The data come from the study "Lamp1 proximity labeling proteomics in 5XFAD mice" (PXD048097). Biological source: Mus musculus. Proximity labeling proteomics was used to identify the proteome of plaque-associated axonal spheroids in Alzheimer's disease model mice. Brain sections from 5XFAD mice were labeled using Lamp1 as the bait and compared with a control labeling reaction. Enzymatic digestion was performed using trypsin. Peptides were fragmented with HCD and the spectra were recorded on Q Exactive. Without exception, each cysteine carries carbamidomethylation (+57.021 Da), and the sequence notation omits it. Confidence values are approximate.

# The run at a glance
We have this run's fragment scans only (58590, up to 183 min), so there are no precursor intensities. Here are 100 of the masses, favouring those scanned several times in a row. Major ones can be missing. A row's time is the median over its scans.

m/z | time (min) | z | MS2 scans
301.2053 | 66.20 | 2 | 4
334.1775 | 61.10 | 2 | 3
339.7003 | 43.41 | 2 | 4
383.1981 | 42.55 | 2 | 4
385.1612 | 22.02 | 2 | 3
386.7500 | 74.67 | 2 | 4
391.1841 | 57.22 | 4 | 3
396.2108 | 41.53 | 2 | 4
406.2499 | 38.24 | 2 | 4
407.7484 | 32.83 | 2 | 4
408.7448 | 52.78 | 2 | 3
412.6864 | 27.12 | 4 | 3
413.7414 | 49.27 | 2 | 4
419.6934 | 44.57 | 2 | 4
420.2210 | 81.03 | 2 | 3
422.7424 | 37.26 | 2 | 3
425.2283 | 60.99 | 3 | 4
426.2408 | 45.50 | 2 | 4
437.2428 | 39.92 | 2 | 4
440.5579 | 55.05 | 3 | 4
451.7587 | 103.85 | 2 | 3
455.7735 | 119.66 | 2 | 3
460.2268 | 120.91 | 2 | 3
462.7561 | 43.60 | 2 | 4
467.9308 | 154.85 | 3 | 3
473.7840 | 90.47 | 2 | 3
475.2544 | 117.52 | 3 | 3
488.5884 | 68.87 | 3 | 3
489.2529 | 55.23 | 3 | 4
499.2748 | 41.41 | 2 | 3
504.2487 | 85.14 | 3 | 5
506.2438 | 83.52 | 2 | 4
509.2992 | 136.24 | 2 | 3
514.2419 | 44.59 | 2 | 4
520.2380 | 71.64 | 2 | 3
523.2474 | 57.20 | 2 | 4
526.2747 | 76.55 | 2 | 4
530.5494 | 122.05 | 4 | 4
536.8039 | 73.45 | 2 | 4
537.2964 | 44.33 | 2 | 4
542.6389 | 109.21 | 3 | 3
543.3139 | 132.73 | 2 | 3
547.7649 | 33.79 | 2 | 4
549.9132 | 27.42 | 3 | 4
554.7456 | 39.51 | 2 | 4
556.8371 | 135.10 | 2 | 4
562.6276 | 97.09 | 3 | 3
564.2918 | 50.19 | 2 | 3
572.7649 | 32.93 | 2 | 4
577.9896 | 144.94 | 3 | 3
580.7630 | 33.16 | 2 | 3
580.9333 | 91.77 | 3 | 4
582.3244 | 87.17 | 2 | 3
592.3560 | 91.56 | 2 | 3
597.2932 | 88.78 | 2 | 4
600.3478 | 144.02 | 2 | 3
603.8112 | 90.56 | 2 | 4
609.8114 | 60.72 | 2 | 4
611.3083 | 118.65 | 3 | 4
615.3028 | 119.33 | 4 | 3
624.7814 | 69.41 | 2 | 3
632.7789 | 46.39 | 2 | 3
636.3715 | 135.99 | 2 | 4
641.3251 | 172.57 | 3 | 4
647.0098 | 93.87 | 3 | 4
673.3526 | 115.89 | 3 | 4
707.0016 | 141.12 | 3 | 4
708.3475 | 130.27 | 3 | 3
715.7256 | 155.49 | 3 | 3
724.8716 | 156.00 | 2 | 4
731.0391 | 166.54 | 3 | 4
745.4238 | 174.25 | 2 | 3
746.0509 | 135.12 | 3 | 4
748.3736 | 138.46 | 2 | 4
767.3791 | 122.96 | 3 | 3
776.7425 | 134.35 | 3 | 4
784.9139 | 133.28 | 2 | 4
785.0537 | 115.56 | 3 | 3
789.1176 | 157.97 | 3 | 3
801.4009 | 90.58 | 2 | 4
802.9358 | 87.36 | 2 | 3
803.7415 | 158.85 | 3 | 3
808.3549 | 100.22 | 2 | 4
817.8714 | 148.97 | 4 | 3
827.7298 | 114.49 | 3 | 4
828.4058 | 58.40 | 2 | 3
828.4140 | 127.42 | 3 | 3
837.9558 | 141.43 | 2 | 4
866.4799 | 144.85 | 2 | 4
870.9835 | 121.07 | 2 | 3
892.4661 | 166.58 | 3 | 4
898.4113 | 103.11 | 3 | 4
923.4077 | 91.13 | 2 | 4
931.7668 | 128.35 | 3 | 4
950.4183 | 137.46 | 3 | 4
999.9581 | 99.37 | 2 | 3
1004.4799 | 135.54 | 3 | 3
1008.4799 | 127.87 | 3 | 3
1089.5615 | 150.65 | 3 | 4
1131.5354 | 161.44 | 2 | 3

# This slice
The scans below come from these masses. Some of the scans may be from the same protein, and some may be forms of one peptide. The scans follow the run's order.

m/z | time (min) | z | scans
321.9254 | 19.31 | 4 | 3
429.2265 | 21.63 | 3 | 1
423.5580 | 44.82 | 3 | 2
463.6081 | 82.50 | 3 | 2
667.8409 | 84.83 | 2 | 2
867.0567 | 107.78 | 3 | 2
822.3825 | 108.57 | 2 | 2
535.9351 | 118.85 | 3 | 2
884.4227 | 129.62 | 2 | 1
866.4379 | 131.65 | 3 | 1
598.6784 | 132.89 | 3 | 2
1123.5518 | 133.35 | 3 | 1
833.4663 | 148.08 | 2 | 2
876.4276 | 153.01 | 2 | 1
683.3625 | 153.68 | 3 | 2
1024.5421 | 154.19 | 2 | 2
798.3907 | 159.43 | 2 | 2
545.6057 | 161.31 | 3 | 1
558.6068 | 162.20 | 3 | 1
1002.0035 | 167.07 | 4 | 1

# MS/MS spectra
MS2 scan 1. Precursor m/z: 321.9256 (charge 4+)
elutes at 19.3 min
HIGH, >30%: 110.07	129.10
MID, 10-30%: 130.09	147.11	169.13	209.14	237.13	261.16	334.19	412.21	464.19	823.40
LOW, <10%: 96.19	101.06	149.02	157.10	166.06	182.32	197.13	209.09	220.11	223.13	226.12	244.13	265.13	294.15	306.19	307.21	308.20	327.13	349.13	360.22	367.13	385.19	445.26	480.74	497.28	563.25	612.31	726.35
Fragment annotation:
| m/z | ion |
|---|---|
| 147.11 | y1 +K |
| 261.16 | y2 +N |
| 360.22 | y3 +V |
| 497.28 | y4 +H |
| 612.31 | y5 +D |
| 726.35 | y6 +N |
| 823.40 | y7 +P |
| 412.21 | y7 2+ |
| 480.74 | y8 2+ +H |
| 129.10 | y1-H2O |
| 130.09 | y1-NH3 |
| 244.13 | y2-NH3 |
| 307.21 | b3-H2O |
| 308.20 | b3-NH3 |
| 445.26 | b4-NH3 |
| 223.13 | b4-NH3 2+ |
| 169.13 | PV-CO internal |
| 197.13 | PV internal |
| 237.13 | VH internal |
| 327.13 | PND internal |
| 334.19 | PVH internal |
| 367.13 | NDH internal |
| 464.19 | HPND internal |
| 563.25 | PNDHV internal |
| 110.07 | Imm-H |
Peptide call: KPVHPNDHVNK, confident

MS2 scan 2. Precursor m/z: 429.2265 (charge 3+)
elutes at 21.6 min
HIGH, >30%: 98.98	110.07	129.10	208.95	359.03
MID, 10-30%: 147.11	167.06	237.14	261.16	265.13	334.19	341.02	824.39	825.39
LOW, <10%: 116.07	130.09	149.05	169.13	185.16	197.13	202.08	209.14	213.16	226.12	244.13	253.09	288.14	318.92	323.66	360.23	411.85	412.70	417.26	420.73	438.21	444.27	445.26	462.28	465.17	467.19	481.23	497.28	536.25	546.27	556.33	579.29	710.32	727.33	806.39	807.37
Relative to scan 1, the neutral mass is about 0.98 Da heavier. Shared peaks include that scan's y1, y2, y3 and y4. Shifted by that mass, divided by the ion's charge: scan 1's y6 to 727.33, y7 to 824.39, y7 2+ to 412.70, y8 2+ to 481.23.
Fragment annotation:
| m/z | ion |
|---|---|
| 147.11 | y1 +K |
| 261.16 | y2 +N |
| 360.23 | y3 +V |
| 497.28 | y4 +H |
| 727.33 | y6 +N[+0.9840]D |
| 824.39 | y7 +P |
| 412.70 | y7 2+ |
| 481.23 | y8 2+ +H |
| 579.29 | y10 2+ +PV |
| 462.28 | b4 |
| 129.10 | y1-H2O |
| 130.09 | y1-NH3 |
| 244.13 | y2-NH3 |
| 710.32 | y6-NH3 |
| 806.39 | y7-H2O |
| 807.37 | y7-NH3 |
| 444.27 | b4-H2O |
| 445.26 | b4-NH3 |
| 334.19 | PVH internal |
| 465.17 | HPN[+0.9840]D internal |
| 467.19 | N[+0.9840]DHV internal |
| 546.27 | PVHPN[+0.9840] internal |
| 110.07 | Imm-H |
Peptide call: KPVHPN[+0.9840]DHVNK, probable

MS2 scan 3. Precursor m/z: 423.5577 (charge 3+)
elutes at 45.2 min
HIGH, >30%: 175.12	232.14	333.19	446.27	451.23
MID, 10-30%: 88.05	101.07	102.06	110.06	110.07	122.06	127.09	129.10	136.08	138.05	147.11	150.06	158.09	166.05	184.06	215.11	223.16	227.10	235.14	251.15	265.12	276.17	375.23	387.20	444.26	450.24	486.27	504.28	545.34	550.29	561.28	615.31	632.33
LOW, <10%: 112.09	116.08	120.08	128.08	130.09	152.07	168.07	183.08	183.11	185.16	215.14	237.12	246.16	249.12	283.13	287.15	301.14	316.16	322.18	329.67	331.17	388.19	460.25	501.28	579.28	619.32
Fragment annotation:
| m/z | ion |
|---|---|
| 175.12 | y1 +R |
| 276.17 | y2 +T |
| 375.23 | y3 +V |
| 504.28 | y4 +E |
| 632.33 | y5 +Q |
| 251.15 | b2 +HI |
| 322.18 | b3 +A |
| 451.23 | b4 +E |
| 550.29 | b5 +V |
| 158.09 | y1-NH3 |
| 486.27 | y4-H2O |
| 615.31 | y5-NH3 |
| 619.32 | b6-H2O |
| 223.16 | a2 |
| 101.07 | Imm-Q |
| 102.06 | Imm-E |
| 110.07 | Imm-H |
| 112.09 | Imm-R-NH3 |
Peptide call: HIAEVSQEVTR, confident

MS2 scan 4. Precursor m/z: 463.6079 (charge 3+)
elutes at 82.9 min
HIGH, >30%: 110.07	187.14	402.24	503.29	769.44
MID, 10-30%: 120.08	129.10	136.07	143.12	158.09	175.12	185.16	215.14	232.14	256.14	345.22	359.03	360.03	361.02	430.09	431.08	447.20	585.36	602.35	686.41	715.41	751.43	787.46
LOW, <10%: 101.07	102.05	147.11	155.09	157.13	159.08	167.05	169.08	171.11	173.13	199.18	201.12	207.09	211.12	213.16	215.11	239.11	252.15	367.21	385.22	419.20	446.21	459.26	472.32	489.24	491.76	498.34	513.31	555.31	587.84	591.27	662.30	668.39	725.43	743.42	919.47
Fragment annotation:
| m/z | ion |
|---|---|
| 175.12 | y1 +R |
| 232.14 | y2 +G |
| 345.22 | y3 +L |
| 402.24 | y4 +G |
| 503.29 | y5 +T |
| 252.15 | y5 2+ |
| 602.35 | y6 +V |
| 587.84 | y11 2+ |
| 215.14 | b2 +TL |
| 585.36 | b5 +LK[+14.0157]D |
| 686.41 | b6 +T |
| 787.46 | b7 +T |
| 158.09 | y1-NH3 |
| 215.11 | y2-NH3 |
| 385.22 | y4-NH3 |
| 668.39 | b6-H2O |
| 769.44 | b7-H2O |
| 187.14 | a2 |
| 143.12 | GL-CO internal |
| 159.08 | TG internal |
| 171.11 | GL internal |
| 173.13 | TV-CO internal |
| 201.12 | TV internal |
Peptide call: TLLK[+14.0157]DTTVTGLGR, probable; or TLLKD[+14.0157]TTVTGLGR, unlikely
These differ only in where the modification sits.

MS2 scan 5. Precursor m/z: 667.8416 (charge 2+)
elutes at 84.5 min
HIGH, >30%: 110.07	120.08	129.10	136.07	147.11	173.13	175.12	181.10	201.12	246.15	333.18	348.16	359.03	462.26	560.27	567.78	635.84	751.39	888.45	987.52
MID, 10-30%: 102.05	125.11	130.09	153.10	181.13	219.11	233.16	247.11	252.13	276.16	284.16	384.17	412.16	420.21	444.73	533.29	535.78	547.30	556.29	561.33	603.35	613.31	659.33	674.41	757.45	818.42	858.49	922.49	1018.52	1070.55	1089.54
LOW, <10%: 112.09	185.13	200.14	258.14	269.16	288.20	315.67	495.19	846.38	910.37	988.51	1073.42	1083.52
Fragment annotation:
| m/z | ion |
|---|---|
| 147.11 | y1 +K |
| 276.16 | y2 +E |
| 333.18 | y3 +G |
| 547.30 | y5 +TL |
| 751.39 | y7 +GF |
| 888.45 | y8 +H |
| 444.73 | y8 2+ |
| 987.52 | y9 +V |
| 567.78 | y10 2+ +M[+15.9949] |
| 201.12 | b2 +TV |
| 348.16 | b3 +M[+15.9949] |
| 129.10 | y1-H2O |
| 130.09 | y1-NH3 |
| 258.14 | y2-H2O |
| 535.78 | y10-CH4SO 2+ |
| 284.16 | b3-CH4SO |
| 173.13 | a2 |
| 635.84 | precursor-CH4SO 2+ |
| 659.33 | precursor-NH3 2+ |
| 219.11 | VM[+15.9949]-CO internal |
| 247.11 | VM[+15.9949] internal |
| 384.17 | M[+15.9949]VH internal |
| 102.05 | Imm-E |
| 110.07 | Imm-H |
| 120.08 | Imm-F |
Peptide call: TVM[+15.9949]VHGFTLGEK, confident

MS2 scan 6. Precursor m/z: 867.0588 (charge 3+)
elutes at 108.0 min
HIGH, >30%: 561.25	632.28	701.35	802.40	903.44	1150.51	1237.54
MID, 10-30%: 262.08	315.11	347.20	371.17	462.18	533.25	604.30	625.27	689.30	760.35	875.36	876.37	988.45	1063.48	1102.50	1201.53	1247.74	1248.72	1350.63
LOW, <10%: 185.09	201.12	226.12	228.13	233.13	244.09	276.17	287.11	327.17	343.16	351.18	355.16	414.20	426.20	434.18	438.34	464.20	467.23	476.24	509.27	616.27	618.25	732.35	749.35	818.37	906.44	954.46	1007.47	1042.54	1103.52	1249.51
Fragment annotation:
| m/z | ion |
|---|---|
| 276.17 | y2 +TR |
| 347.20 | y3 +A |
| 476.24 | y4 +E |
| 604.30 | y5 +Q |
| 701.35 | y6 +P |
| 351.18 | y6 2+ |
| 802.40 | y7 +T |
| 903.44 | y8 +T |
| 1063.48 | y9 +C |
| 1150.51 | y10 +S |
| 1237.54 | y11 +S |
| 1350.63 | y12 +L |
| 315.11 | b3 +PGC |
| 462.18 | b4 +F |
| 561.25 | b5 +V |
| 632.28 | b6 +A |
| 689.30 | b7 +G |
| 760.35 | b8 +A |
| 875.36 | b9 +D |
| 988.45 | b10 +I |
| 1102.50 | b11 +N |
| 287.11 | a3 |
| 434.18 | a4 |
| 533.25 | a5 |
| 732.35 | a8 |
| 201.12 | LS internal |
| 226.12 | PQ internal |
| 228.13 | IN internal |
| 244.09 | GAD internal |
| 262.08 | NM[+15.9949] internal |
| 327.17 | TPQ internal |
| 414.20 | ADIN internal |
| 426.20 | PQEA internal |
| 464.20 | GCFV internal |
Peptide call: PGCFVAGADINM[+15.9949]LSSCTTPQEATR, confident

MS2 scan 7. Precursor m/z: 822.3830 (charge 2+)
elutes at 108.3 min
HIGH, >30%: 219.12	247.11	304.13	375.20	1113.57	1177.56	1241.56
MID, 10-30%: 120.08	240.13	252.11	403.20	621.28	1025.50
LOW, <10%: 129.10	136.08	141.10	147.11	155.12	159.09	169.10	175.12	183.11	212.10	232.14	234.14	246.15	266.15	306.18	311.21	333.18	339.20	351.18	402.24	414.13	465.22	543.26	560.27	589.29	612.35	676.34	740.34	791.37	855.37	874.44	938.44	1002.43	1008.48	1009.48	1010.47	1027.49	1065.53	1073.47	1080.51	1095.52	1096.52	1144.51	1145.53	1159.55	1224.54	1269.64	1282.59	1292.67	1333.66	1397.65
Fragment annotation:
| m/z | ion |
|---|---|
| 175.12 | y1 +R |
| 232.14 | y2 +G |
| 333.18 | y3 +T |
| 740.34 | y6 +MM[+31.9898]L |
| 855.37 | y7 +D |
| 1002.43 | y8 +F |
| 1073.47 | y9 +A |
| 1144.51 | y10 +A |
| 1241.56 | y11 +P |
| 621.28 | y11 2+ |
| 1397.65 | y13 +GV |
| 247.11 | b2 +M[+15.9949]V |
| 304.13 | b3 +G |
| 403.20 | b4 +V |
| 1224.54 | y11-NH3 |
| 183.11 | b2-CH4SO |
| 240.13 | b3-CH4SO |
| 339.20 | b4-CH4SO |
| 219.12 | a2 |
| 375.20 | a4 |
| 141.10 | PA-CO internal |
| 169.10 | PA internal |
| 120.08 | Imm-F |
Peptide call: M[+15.9949]VGVPAAFDMM[+31.9898]LTGR, possible; or M[+15.9949]VGVPAAFDM[+31.9898]MLTGR, possible
These differ only in where the modification sits.

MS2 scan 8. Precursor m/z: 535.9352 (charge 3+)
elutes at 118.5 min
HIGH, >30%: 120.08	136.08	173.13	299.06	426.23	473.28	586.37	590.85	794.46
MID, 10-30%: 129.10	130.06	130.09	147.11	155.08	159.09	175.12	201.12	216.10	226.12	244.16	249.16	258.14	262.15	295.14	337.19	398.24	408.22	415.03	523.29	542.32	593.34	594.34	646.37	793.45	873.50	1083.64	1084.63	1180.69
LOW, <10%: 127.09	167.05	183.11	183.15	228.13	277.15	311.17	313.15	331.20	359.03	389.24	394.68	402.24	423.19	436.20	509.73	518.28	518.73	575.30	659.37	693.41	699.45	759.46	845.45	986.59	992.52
Fragment annotation:
| m/z | ion |
|---|---|
| 175.12 | y1 +R |
| 402.24 | y3 +NL |
| 473.28 | y4 +A |
| 586.37 | y5 +L |
| 699.45 | y6 +I |
| 201.12 | b2 +SL |
| 183.11 | b2-H2O |
| 173.13 | a2 |
Peptide call: SLNSEM[+15.9949]DNILANLR, probable

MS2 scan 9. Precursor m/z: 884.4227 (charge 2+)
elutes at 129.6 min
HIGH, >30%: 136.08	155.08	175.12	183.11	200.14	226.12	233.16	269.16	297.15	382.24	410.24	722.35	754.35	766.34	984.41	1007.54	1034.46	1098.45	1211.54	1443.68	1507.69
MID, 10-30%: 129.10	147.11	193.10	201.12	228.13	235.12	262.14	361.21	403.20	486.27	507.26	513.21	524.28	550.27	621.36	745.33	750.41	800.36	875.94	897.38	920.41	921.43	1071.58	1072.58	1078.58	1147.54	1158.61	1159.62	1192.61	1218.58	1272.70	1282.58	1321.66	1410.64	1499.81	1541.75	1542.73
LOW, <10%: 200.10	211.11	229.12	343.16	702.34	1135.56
Fragment annotation:
| m/z | ion |
|---|---|
| 175.12 | y1 +R |
| 550.27 | y4 +M[+15.9949]LD |
| 766.34 | y6 +TD |
| 897.38 | y7 +M |
| 984.41 | y8 +S |
| 1098.45 | y9 +N |
| 1211.54 | y10 +L |
| 1282.58 | y11 +A |
| 1410.64 | y13 +GA |
| 1507.69 | y14 +P |
| 754.35 | y14 2+ |
| 486.27 | b5 |
| 1218.58 | b12 |
| 702.34 | y6-CH4SO |
| 920.41 | y8-CH4SO |
| 1034.46 | y9-CH4SO |
| 1147.54 | y10-CH4SO |
| 1443.68 | y14-CH4SO |
| 722.35 | y14-CH4SO 2+ |
| 233.16 | a2 |
| 200.10 | GAA internal |
| 226.12 | PGA internal |
| 297.15 | PGAA internal |
| 410.24 | PGAAL internal |
| 524.28 | PGAALN internal |
Peptide call: FIPGAALNSMTDM[+15.9949]LDR, confident

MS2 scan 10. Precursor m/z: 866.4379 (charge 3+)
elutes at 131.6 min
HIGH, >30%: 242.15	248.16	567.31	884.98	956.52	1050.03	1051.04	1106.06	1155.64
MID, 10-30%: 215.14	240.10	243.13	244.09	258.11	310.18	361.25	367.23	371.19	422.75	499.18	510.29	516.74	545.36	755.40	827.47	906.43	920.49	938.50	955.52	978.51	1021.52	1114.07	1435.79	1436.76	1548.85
Fragment annotation:
| m/z | ion |
|---|---|
| 248.16 | y2 +TK |
| 361.25 | y3 +L |
| 545.36 | y5 +LA |
| 1435.79 | y13 |
| 1548.85 | y14 +L |
| 884.98 | y16 2+ +GY |
| 920.49 | y17 2+ +A |
| 1021.52 | y19 2+ +SD |
| 1050.03 | y20 2+ +G |
| 1114.07 | y21 2+ +Q |
| 242.15 | b3 +AGL |
| 371.19 | b4 +E |
| 244.09 | DAG internal |
Peptide call: AGLEQGSDAGYLAESQK[+14.0157]FGELALTK, unlikely; or AGLEQGSDAGYLAE[+14.0157]SQKFGELALTK, unlikely; or AGLEQGSDAGYLAESQKFGE[+14.0157]LALTK, unlikely
These differ only in where the modification sits.

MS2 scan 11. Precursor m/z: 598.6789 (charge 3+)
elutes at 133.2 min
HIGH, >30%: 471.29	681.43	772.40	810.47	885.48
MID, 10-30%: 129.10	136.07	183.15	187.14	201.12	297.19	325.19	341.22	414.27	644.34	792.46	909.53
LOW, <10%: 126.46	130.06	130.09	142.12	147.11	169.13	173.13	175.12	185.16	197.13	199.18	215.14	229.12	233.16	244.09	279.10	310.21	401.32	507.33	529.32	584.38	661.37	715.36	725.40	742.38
Fragment annotation:
| m/z | ion |
|---|---|
| 147.11 | y1 +K |
| 414.27 | y4 +PGI |
| 471.29 | y5 +G |
| 584.38 | y6 +L |
| 681.43 | y7 +P |
| 341.22 | y7 2+ |
| 810.47 | y8 +E |
| 529.32 | b5 |
| 644.34 | b6 +D |
| 772.40 | b7 +Q |
| 885.48 | b8 +L |
| 129.10 | y1-H2O |
| 130.09 | y1-NH3 |
| 792.46 | y8-H2O |
| 201.12 | VE-CO internal |
| 229.12 | VE internal |
| 244.09 | DQ internal |
| 325.19 | LGPG internal |
Peptide call: KMGLVDQLVEPLGPGIK, confident

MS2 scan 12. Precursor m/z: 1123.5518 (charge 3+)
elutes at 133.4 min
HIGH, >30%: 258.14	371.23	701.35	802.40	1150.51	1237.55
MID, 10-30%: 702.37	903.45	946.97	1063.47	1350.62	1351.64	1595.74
Relative to scan 6, this peptide measures about 769.48 Da heavier. The peaks in common include scan 6's y6, y7, y8, y9, y10, y11 and y12.
Fragment annotation:
| m/z | ion |
|---|---|
| 701.35 | y6 |
| 802.40 | y7 +T |
| 903.45 | y8 +T |
| 1063.47 | y9 +C |
| 1150.51 | y10 +S |
| 1237.55 | y11 +S |
| 1350.62 | y12 +L |
| 258.14 | b3 +SAV |
| 371.23 | b4 +L |
Peptide call: SAVLISSKPGCFVAGADINMLSSCTTPQEATR, probable

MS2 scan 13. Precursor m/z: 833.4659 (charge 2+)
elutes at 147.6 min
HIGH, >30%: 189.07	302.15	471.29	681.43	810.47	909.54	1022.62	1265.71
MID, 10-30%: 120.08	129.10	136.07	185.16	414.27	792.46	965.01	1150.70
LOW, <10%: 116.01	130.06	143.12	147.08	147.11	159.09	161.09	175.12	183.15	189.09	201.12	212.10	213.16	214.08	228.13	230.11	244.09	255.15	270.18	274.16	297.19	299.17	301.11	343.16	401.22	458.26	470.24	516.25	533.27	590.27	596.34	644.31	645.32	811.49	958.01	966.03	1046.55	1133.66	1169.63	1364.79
Compared with scan 11, the neutral mass is about 128.10 Da lighter. Recurring here: scan 11's y1, y4, y5, y7 and y8. Moved by the same mass: that scan's b5 to 401.22 (b4 here), b6 to 516.25 (b5 here), b7 to 644.31 (b6 here).
Fragment annotation:
| m/z | ion |
|---|---|
| 147.11 | y1 +K |
| 414.27 | y4 +PGI |
| 471.29 | y5 +G |
| 681.43 | y7 +PL |
| 810.47 | y8 +E |
| 909.54 | y9 +V |
| 1022.62 | y10 +L |
| 1150.70 | y11 +Q |
| 1265.71 | y12 +D |
| 1364.79 | y13 +V |
| 189.07 | b2 +MG |
| 302.15 | b3 +L |
| 401.22 | b4 +V |
| 516.25 | b5 +D |
| 644.31 | b6 +Q |
| 129.10 | y1-H2O |
| 792.46 | y8-H2O |
| 1133.66 | y11-NH3 |
| 274.16 | a3 |
| 185.16 | LV-CO internal |
| 212.10 | GPG internal |
| 213.16 | LV internal |
| 244.09 | DQ internal |
| 270.18 | GLV internal |
| 343.16 | VDQ internal |
Peptide call: MGLVDQLVEPLGPGIK, confident

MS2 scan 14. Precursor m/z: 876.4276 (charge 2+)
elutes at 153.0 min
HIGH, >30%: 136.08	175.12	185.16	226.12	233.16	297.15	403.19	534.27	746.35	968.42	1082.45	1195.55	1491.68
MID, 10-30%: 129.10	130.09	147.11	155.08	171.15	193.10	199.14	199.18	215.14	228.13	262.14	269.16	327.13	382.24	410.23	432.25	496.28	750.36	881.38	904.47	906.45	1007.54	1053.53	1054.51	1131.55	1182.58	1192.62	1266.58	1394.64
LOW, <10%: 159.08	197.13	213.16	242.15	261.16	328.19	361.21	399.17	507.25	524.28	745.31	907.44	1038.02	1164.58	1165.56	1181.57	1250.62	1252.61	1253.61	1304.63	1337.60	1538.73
Compared with scan 9, this peptide measures about 15.99 Da lighter. Recurring here: scan 9's y1. Moved by the same mass: scan 9's y4 to 534.27, y6 to 750.36, y7 to 881.38, y8 to 968.42, y9 to 1082.45.
Fragment annotation:
| m/z | ion |
|---|---|
| 175.12 | y1 +R |
| 534.27 | y4 +MLD |
| 750.36 | y6 +TD |
| 881.38 | y7 +M |
| 968.42 | y8 +S |
| 1082.45 | y9 +N |
| 1195.55 | y10 +L |
| 1266.58 | y11 +A |
| 1337.60 | y12 +A |
| 1394.64 | y13 +G |
| 1491.68 | y14 +P |
| 746.35 | y14 2+ |
| 261.16 | b2 +FI |
| 233.16 | a2 |
| 226.12 | PGA internal |
| 297.15 | PGAA internal |
| 524.28 | PGAALN internal |
Peptide call: FIPGAALNSMTDMLDR, confident

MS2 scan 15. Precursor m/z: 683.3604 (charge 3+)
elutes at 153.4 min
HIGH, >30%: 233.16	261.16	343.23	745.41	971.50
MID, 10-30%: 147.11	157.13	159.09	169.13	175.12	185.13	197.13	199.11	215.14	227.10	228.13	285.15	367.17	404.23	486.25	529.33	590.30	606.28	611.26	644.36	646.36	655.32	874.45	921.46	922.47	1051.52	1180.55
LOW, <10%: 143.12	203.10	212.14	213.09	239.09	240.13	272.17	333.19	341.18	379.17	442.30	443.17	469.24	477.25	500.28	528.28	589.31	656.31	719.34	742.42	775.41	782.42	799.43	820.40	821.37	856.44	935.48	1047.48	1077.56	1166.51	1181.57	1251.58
Fragment annotation:
| m/z | ion |
|---|---|
| 147.11 | y1 +K |
| 343.23 | y3 +PV |
| 442.30 | y4 +V |
| 529.33 | y5 +S |
| 644.36 | y6 +D |
| 745.41 | y7 +T |
| 874.45 | y8 +E |
| 971.50 | y9 +P |
| 486.25 | y9 2+ |
| 261.16 | b2 +FL |
| 1077.56 | b10 |
| 856.44 | y8-H2O |
| 477.25 | y9-H2O 2+ |
| 528.28 | b5-NH3 |
| 742.42 | b7-NH3 |
| 799.43 | b8-NH3 |
| 233.16 | a2 |
| 169.13 | VP-CO internal |
| 197.13 | VP internal |
| 199.11 | PE-CO internal |
| 215.14 | LT internal |
| 227.10 | PE internal |
| 228.13 | NL internal |
| 285.15 | LGN internal |
| 443.17 | PETD internal |
Peptide call: FLLGNLTGFNPETDSVPVK, confident

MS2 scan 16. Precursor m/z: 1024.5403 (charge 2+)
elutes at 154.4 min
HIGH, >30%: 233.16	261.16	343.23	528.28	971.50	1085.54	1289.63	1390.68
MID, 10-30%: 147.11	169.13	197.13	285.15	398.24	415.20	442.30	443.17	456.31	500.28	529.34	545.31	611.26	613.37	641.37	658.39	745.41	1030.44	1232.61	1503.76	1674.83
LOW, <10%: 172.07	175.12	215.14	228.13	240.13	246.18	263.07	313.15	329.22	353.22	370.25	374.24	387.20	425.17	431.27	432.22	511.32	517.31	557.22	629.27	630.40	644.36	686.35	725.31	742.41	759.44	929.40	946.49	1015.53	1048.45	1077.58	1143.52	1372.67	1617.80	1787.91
Same neutral mass as scan 15, in a different charge state. The peaks in common include scan 15's b10, y1, y3, y4, y5, y6, y7 and y9.
Fragment annotation:
| m/z | ion |
|---|---|
| 147.11 | y1 +K |
| 246.18 | y2 +V |
| 343.23 | y3 +P |
| 442.30 | y4 +V |
| 529.34 | y5 +S |
| 644.36 | y6 +D |
| 745.41 | y7 +T |
| 971.50 | y9 +PE |
| 1085.54 | y10 +N |
| 1232.61 | y11 +F |
| 1289.63 | y12 +G |
| 1390.68 | y13 +T |
| 1503.76 | y14 +L |
| 1617.80 | y15 +N |
| 1674.83 | y16 +G |
| 1787.91 | y17 +L |
| 261.16 | b2 +FL |
| 374.24 | b3 +L |
| 431.27 | b4 +G |
| 545.31 | b5 +N |
| 658.39 | b6 +L |
| 759.44 | b7 +T |
| 1077.58 | b10 +GFN |
| 511.32 | y5-H2O |
| 1372.67 | y13-H2O |
| 528.28 | b5-NH3 |
| 641.37 | b6-NH3 |
| 742.41 | b7-NH3 |
| 946.49 | b9-NH3 |
| 233.16 | a2 |
| 517.31 | a5 |
| 630.40 | a6 |
| 1015.53 | precursor-H2O 2+ |
| 169.13 | VP-CO internal |
| 172.07 | GN internal |
| 197.13 | VP internal |
| 215.14 | LT internal |
| 228.13 | NL internal |
| 285.15 | LGN internal |
| 398.24 | LLGN internal |
| 443.17 | PETD internal |
| 629.27 | PETDSV internal |
Peptide call: FLLGNLTGFNPETDSVPVK, confident

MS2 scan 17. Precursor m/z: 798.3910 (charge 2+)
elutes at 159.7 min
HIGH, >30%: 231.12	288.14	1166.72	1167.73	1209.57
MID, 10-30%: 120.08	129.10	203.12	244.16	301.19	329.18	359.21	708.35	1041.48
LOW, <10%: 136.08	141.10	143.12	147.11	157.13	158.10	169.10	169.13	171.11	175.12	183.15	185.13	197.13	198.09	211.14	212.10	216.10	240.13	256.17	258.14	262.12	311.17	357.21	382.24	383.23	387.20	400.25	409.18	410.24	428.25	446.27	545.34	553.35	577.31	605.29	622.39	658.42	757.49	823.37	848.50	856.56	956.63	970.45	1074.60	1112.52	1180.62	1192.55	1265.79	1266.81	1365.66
Fragment annotation:
| m/z | ion |
|---|---|
| 175.12 | y1 +R |
| 446.27 | y4 +LTG |
| 577.31 | y5 +M |
| 708.35 | y6 +M |
| 823.37 | y7 +D |
| 970.45 | y8 +F |
| 1041.48 | y9 +A |
| 1112.52 | y10 +A |
| 1209.57 | y11 +P |
| 605.29 | y11 2+ |
| 1365.66 | y13 +GV |
| 231.12 | b2 +MV |
| 288.14 | b3 +G |
| 387.20 | b4 +V |
| 1192.55 | y11-NH3 |
| 203.12 | a2 |
| 359.21 | a4 |
| 141.10 | PA-CO internal |
| 169.10 | PA internal |
| 169.13 | VP-CO internal |
| 197.13 | VP internal |
| 240.13 | PAA internal |
| 256.17 | VGV internal |
| 120.08 | Imm-F |
Peptide call: MVGVPAAFDMMLTGR, confident

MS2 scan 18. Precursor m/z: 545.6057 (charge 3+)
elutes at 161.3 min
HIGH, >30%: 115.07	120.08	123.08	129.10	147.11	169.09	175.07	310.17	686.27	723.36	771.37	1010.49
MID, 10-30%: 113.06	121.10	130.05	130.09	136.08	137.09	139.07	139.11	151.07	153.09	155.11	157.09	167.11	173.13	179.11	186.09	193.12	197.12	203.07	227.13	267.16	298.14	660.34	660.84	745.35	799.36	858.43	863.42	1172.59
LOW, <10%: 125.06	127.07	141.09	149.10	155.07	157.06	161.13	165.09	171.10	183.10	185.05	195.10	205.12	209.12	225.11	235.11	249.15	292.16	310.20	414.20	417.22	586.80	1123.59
Fragment annotation:
| m/z | ion |
|---|---|
| 147.11 | y1 +K |
| 310.17 | y2 +Y |
| 745.35 | y6 |
| 858.43 | y7 +I |
| 1172.59 | y10 +SNL |
| 586.80 | y10 2+ |
| 660.34 | y11 2+ +F |
| 203.07 | b2 +DS |
| 129.10 | y1-H2O |
| 130.09 | y1-NH3 |
| 292.16 | y2-H2O |
| 185.05 | b2-H2O |
| 298.14 | b3-H2O |
| 175.07 | a2 |
| 120.08 | Imm-F |
| 136.08 | Imm-Y |
| 660.84 | y11 2+ 13C |
Peptide call: DSIFSNLIGQLDYK + a sodium ion in place of a proton (+21.982 Da) (site open), probable

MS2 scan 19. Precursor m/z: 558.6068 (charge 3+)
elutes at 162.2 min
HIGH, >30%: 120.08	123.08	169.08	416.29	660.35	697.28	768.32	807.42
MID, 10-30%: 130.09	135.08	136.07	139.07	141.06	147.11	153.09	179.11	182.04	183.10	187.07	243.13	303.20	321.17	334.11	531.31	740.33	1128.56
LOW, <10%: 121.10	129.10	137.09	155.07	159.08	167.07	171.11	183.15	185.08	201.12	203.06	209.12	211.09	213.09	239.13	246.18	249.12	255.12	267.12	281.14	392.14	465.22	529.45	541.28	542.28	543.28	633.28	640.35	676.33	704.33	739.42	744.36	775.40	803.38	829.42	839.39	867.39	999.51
Fragment annotation:
| m/z | ion |
|---|---|
| 147.11 | y1 +K |
| 246.18 | y2 +V |
| 303.20 | y3 +G |
| 416.29 | y4 +L |
| 531.31 | y5 +D |
| 660.35 | y6 +E |
| 807.42 | y7 +F |
| 1128.56 | y10 +E[+21.9819]AV |
| 187.07 | b2 +AD |
| 334.11 | b3 +M[+15.9949] |
| 697.28 | b6 +VIE[+21.9819] |
| 768.32 | b7 +A |
| 867.39 | b8 +V |
| 129.10 | y1-H2O |
| 130.09 | y1-NH3 |
| 633.28 | b6-CH4SO |
| 803.38 | b8-CH4SO |
| 159.08 | a2 |
| 740.33 | a7 |
| 839.39 | a8 |
| 171.11 | AV internal |
| 392.14 | FED internal |
| 120.08 | Imm-F |
Peptide call: ADM[+15.9949]VIEAVFEDLGVK with a sodium ion in place of a proton (+21.982 Da); the site is not settled, probable

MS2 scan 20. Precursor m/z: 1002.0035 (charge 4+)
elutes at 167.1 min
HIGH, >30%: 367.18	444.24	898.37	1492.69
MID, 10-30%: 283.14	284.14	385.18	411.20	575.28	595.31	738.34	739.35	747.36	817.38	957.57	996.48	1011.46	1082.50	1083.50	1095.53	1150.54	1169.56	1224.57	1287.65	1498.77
Fragment annotation:
| m/z | ion |
|---|---|
| 444.24 | y4 |
| 575.28 | y5 +M |
| 738.34 | y6 +Y |
| 898.37 | y7 +C |
| 1011.46 | y8 +I |
| 1082.50 | y9 +A |
| 1492.69 | y13 |
| 817.38 | b8 |
| 1498.77 | b15 |
| 1169.56 | b12-H2O |
| 283.14 | PAN internal |
| 284.14 | PW internal |
| 367.18 | PWT-H2O internal |
| 385.18 | PWT internal |
| 411.20 | PANQ internal |
| 595.31 | PANQAI internal |
| 739.35 | y6 13C |
Peptide call: LESLTDASSPVSVLVWTTQPWTIPANQAICYMPEAK via the M+1 peak, probable

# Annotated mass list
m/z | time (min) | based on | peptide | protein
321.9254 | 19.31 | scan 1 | KPVHPNDHVNK | Fh
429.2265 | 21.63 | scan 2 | KPVHPN[+0.9840]DHVNK | Fh
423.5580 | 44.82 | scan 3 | HIAEVSQEVTR | Stxbp1
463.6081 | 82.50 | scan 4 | TLLK[+14.0157]DTTVTGLGR (site uncertain) | Hadha
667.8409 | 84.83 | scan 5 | TVM[+15.9949]VHGFTLGEK | Iars2
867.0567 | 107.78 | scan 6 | PGCFVAGADINM[+15.9949]LSSCTTPQEATR | Hadha
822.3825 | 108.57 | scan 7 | M[+15.9949]VGVPAAFDMM[+31.9898]LTGR (site uncertain) | Hadha
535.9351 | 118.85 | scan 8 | SLNSEM[+15.9949]DNILANLR | Hadha
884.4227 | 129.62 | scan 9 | FIPGAALNSMTDM[+15.9949]LDR | Iars2
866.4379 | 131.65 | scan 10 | AGLEQGSDAGYLAESQK[+14.0157]FGELALTK (only a guess) | Hadha, if the peptide is right
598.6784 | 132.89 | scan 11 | KMGLVDQLVEPLGPGIK | Hadha
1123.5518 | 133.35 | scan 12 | SAVLISSKPGCFVAGADINMLSSCTTPQEATR | Hadha
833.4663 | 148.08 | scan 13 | MGLVDQLVEPLGPGIK | Hadha
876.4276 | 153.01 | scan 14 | FIPGAALNSMTDMLDR | Iars2
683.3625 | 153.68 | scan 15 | FLLGNLTGFNPETDSVPVK | Iars2
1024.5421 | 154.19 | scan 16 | FLLGNLTGFNPETDSVPVK | Iars2
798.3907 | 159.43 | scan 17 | MVGVPAAFDMMLTGR | Hadha
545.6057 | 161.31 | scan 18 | DSIFSNLIGQLDYK plus a sodium ion in place of a proton (+21.982 Da), site not determined | Hadha
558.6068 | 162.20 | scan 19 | ADM[+15.9949]VIEAVFEDLGVK and a sodium ion in place of a proton (+21.982 Da), position not fixed by the fragments | Hadha
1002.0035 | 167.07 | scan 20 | LESLTDASSPVSVLVWTTQPWTIPANQAICYMPEAK via the M+1 peak | Iars2

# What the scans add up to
- Scans 4, 6, 7, 8, 11, 12, 13, 17, 18 and 19: 9 peptides of Trifunctional enzyme subunit alpha, mitochondrial (Hadha, Q8BMS1). These scans cover residues 87-118, 191-205, 214-230, 387-399, 423-436, 441-455 and 647-660 of its 763 residues. Scan 10 may belong here too.
- Scans 5, 9, 14, 15, 16 and 20: 4 peptides of Isoleucine--tRNA ligase, mitochondrial (Iars2, Q8BIJ6). These scans cover residues 282-317, 501-516, 650-661 and 732-750 of its 1012 residues.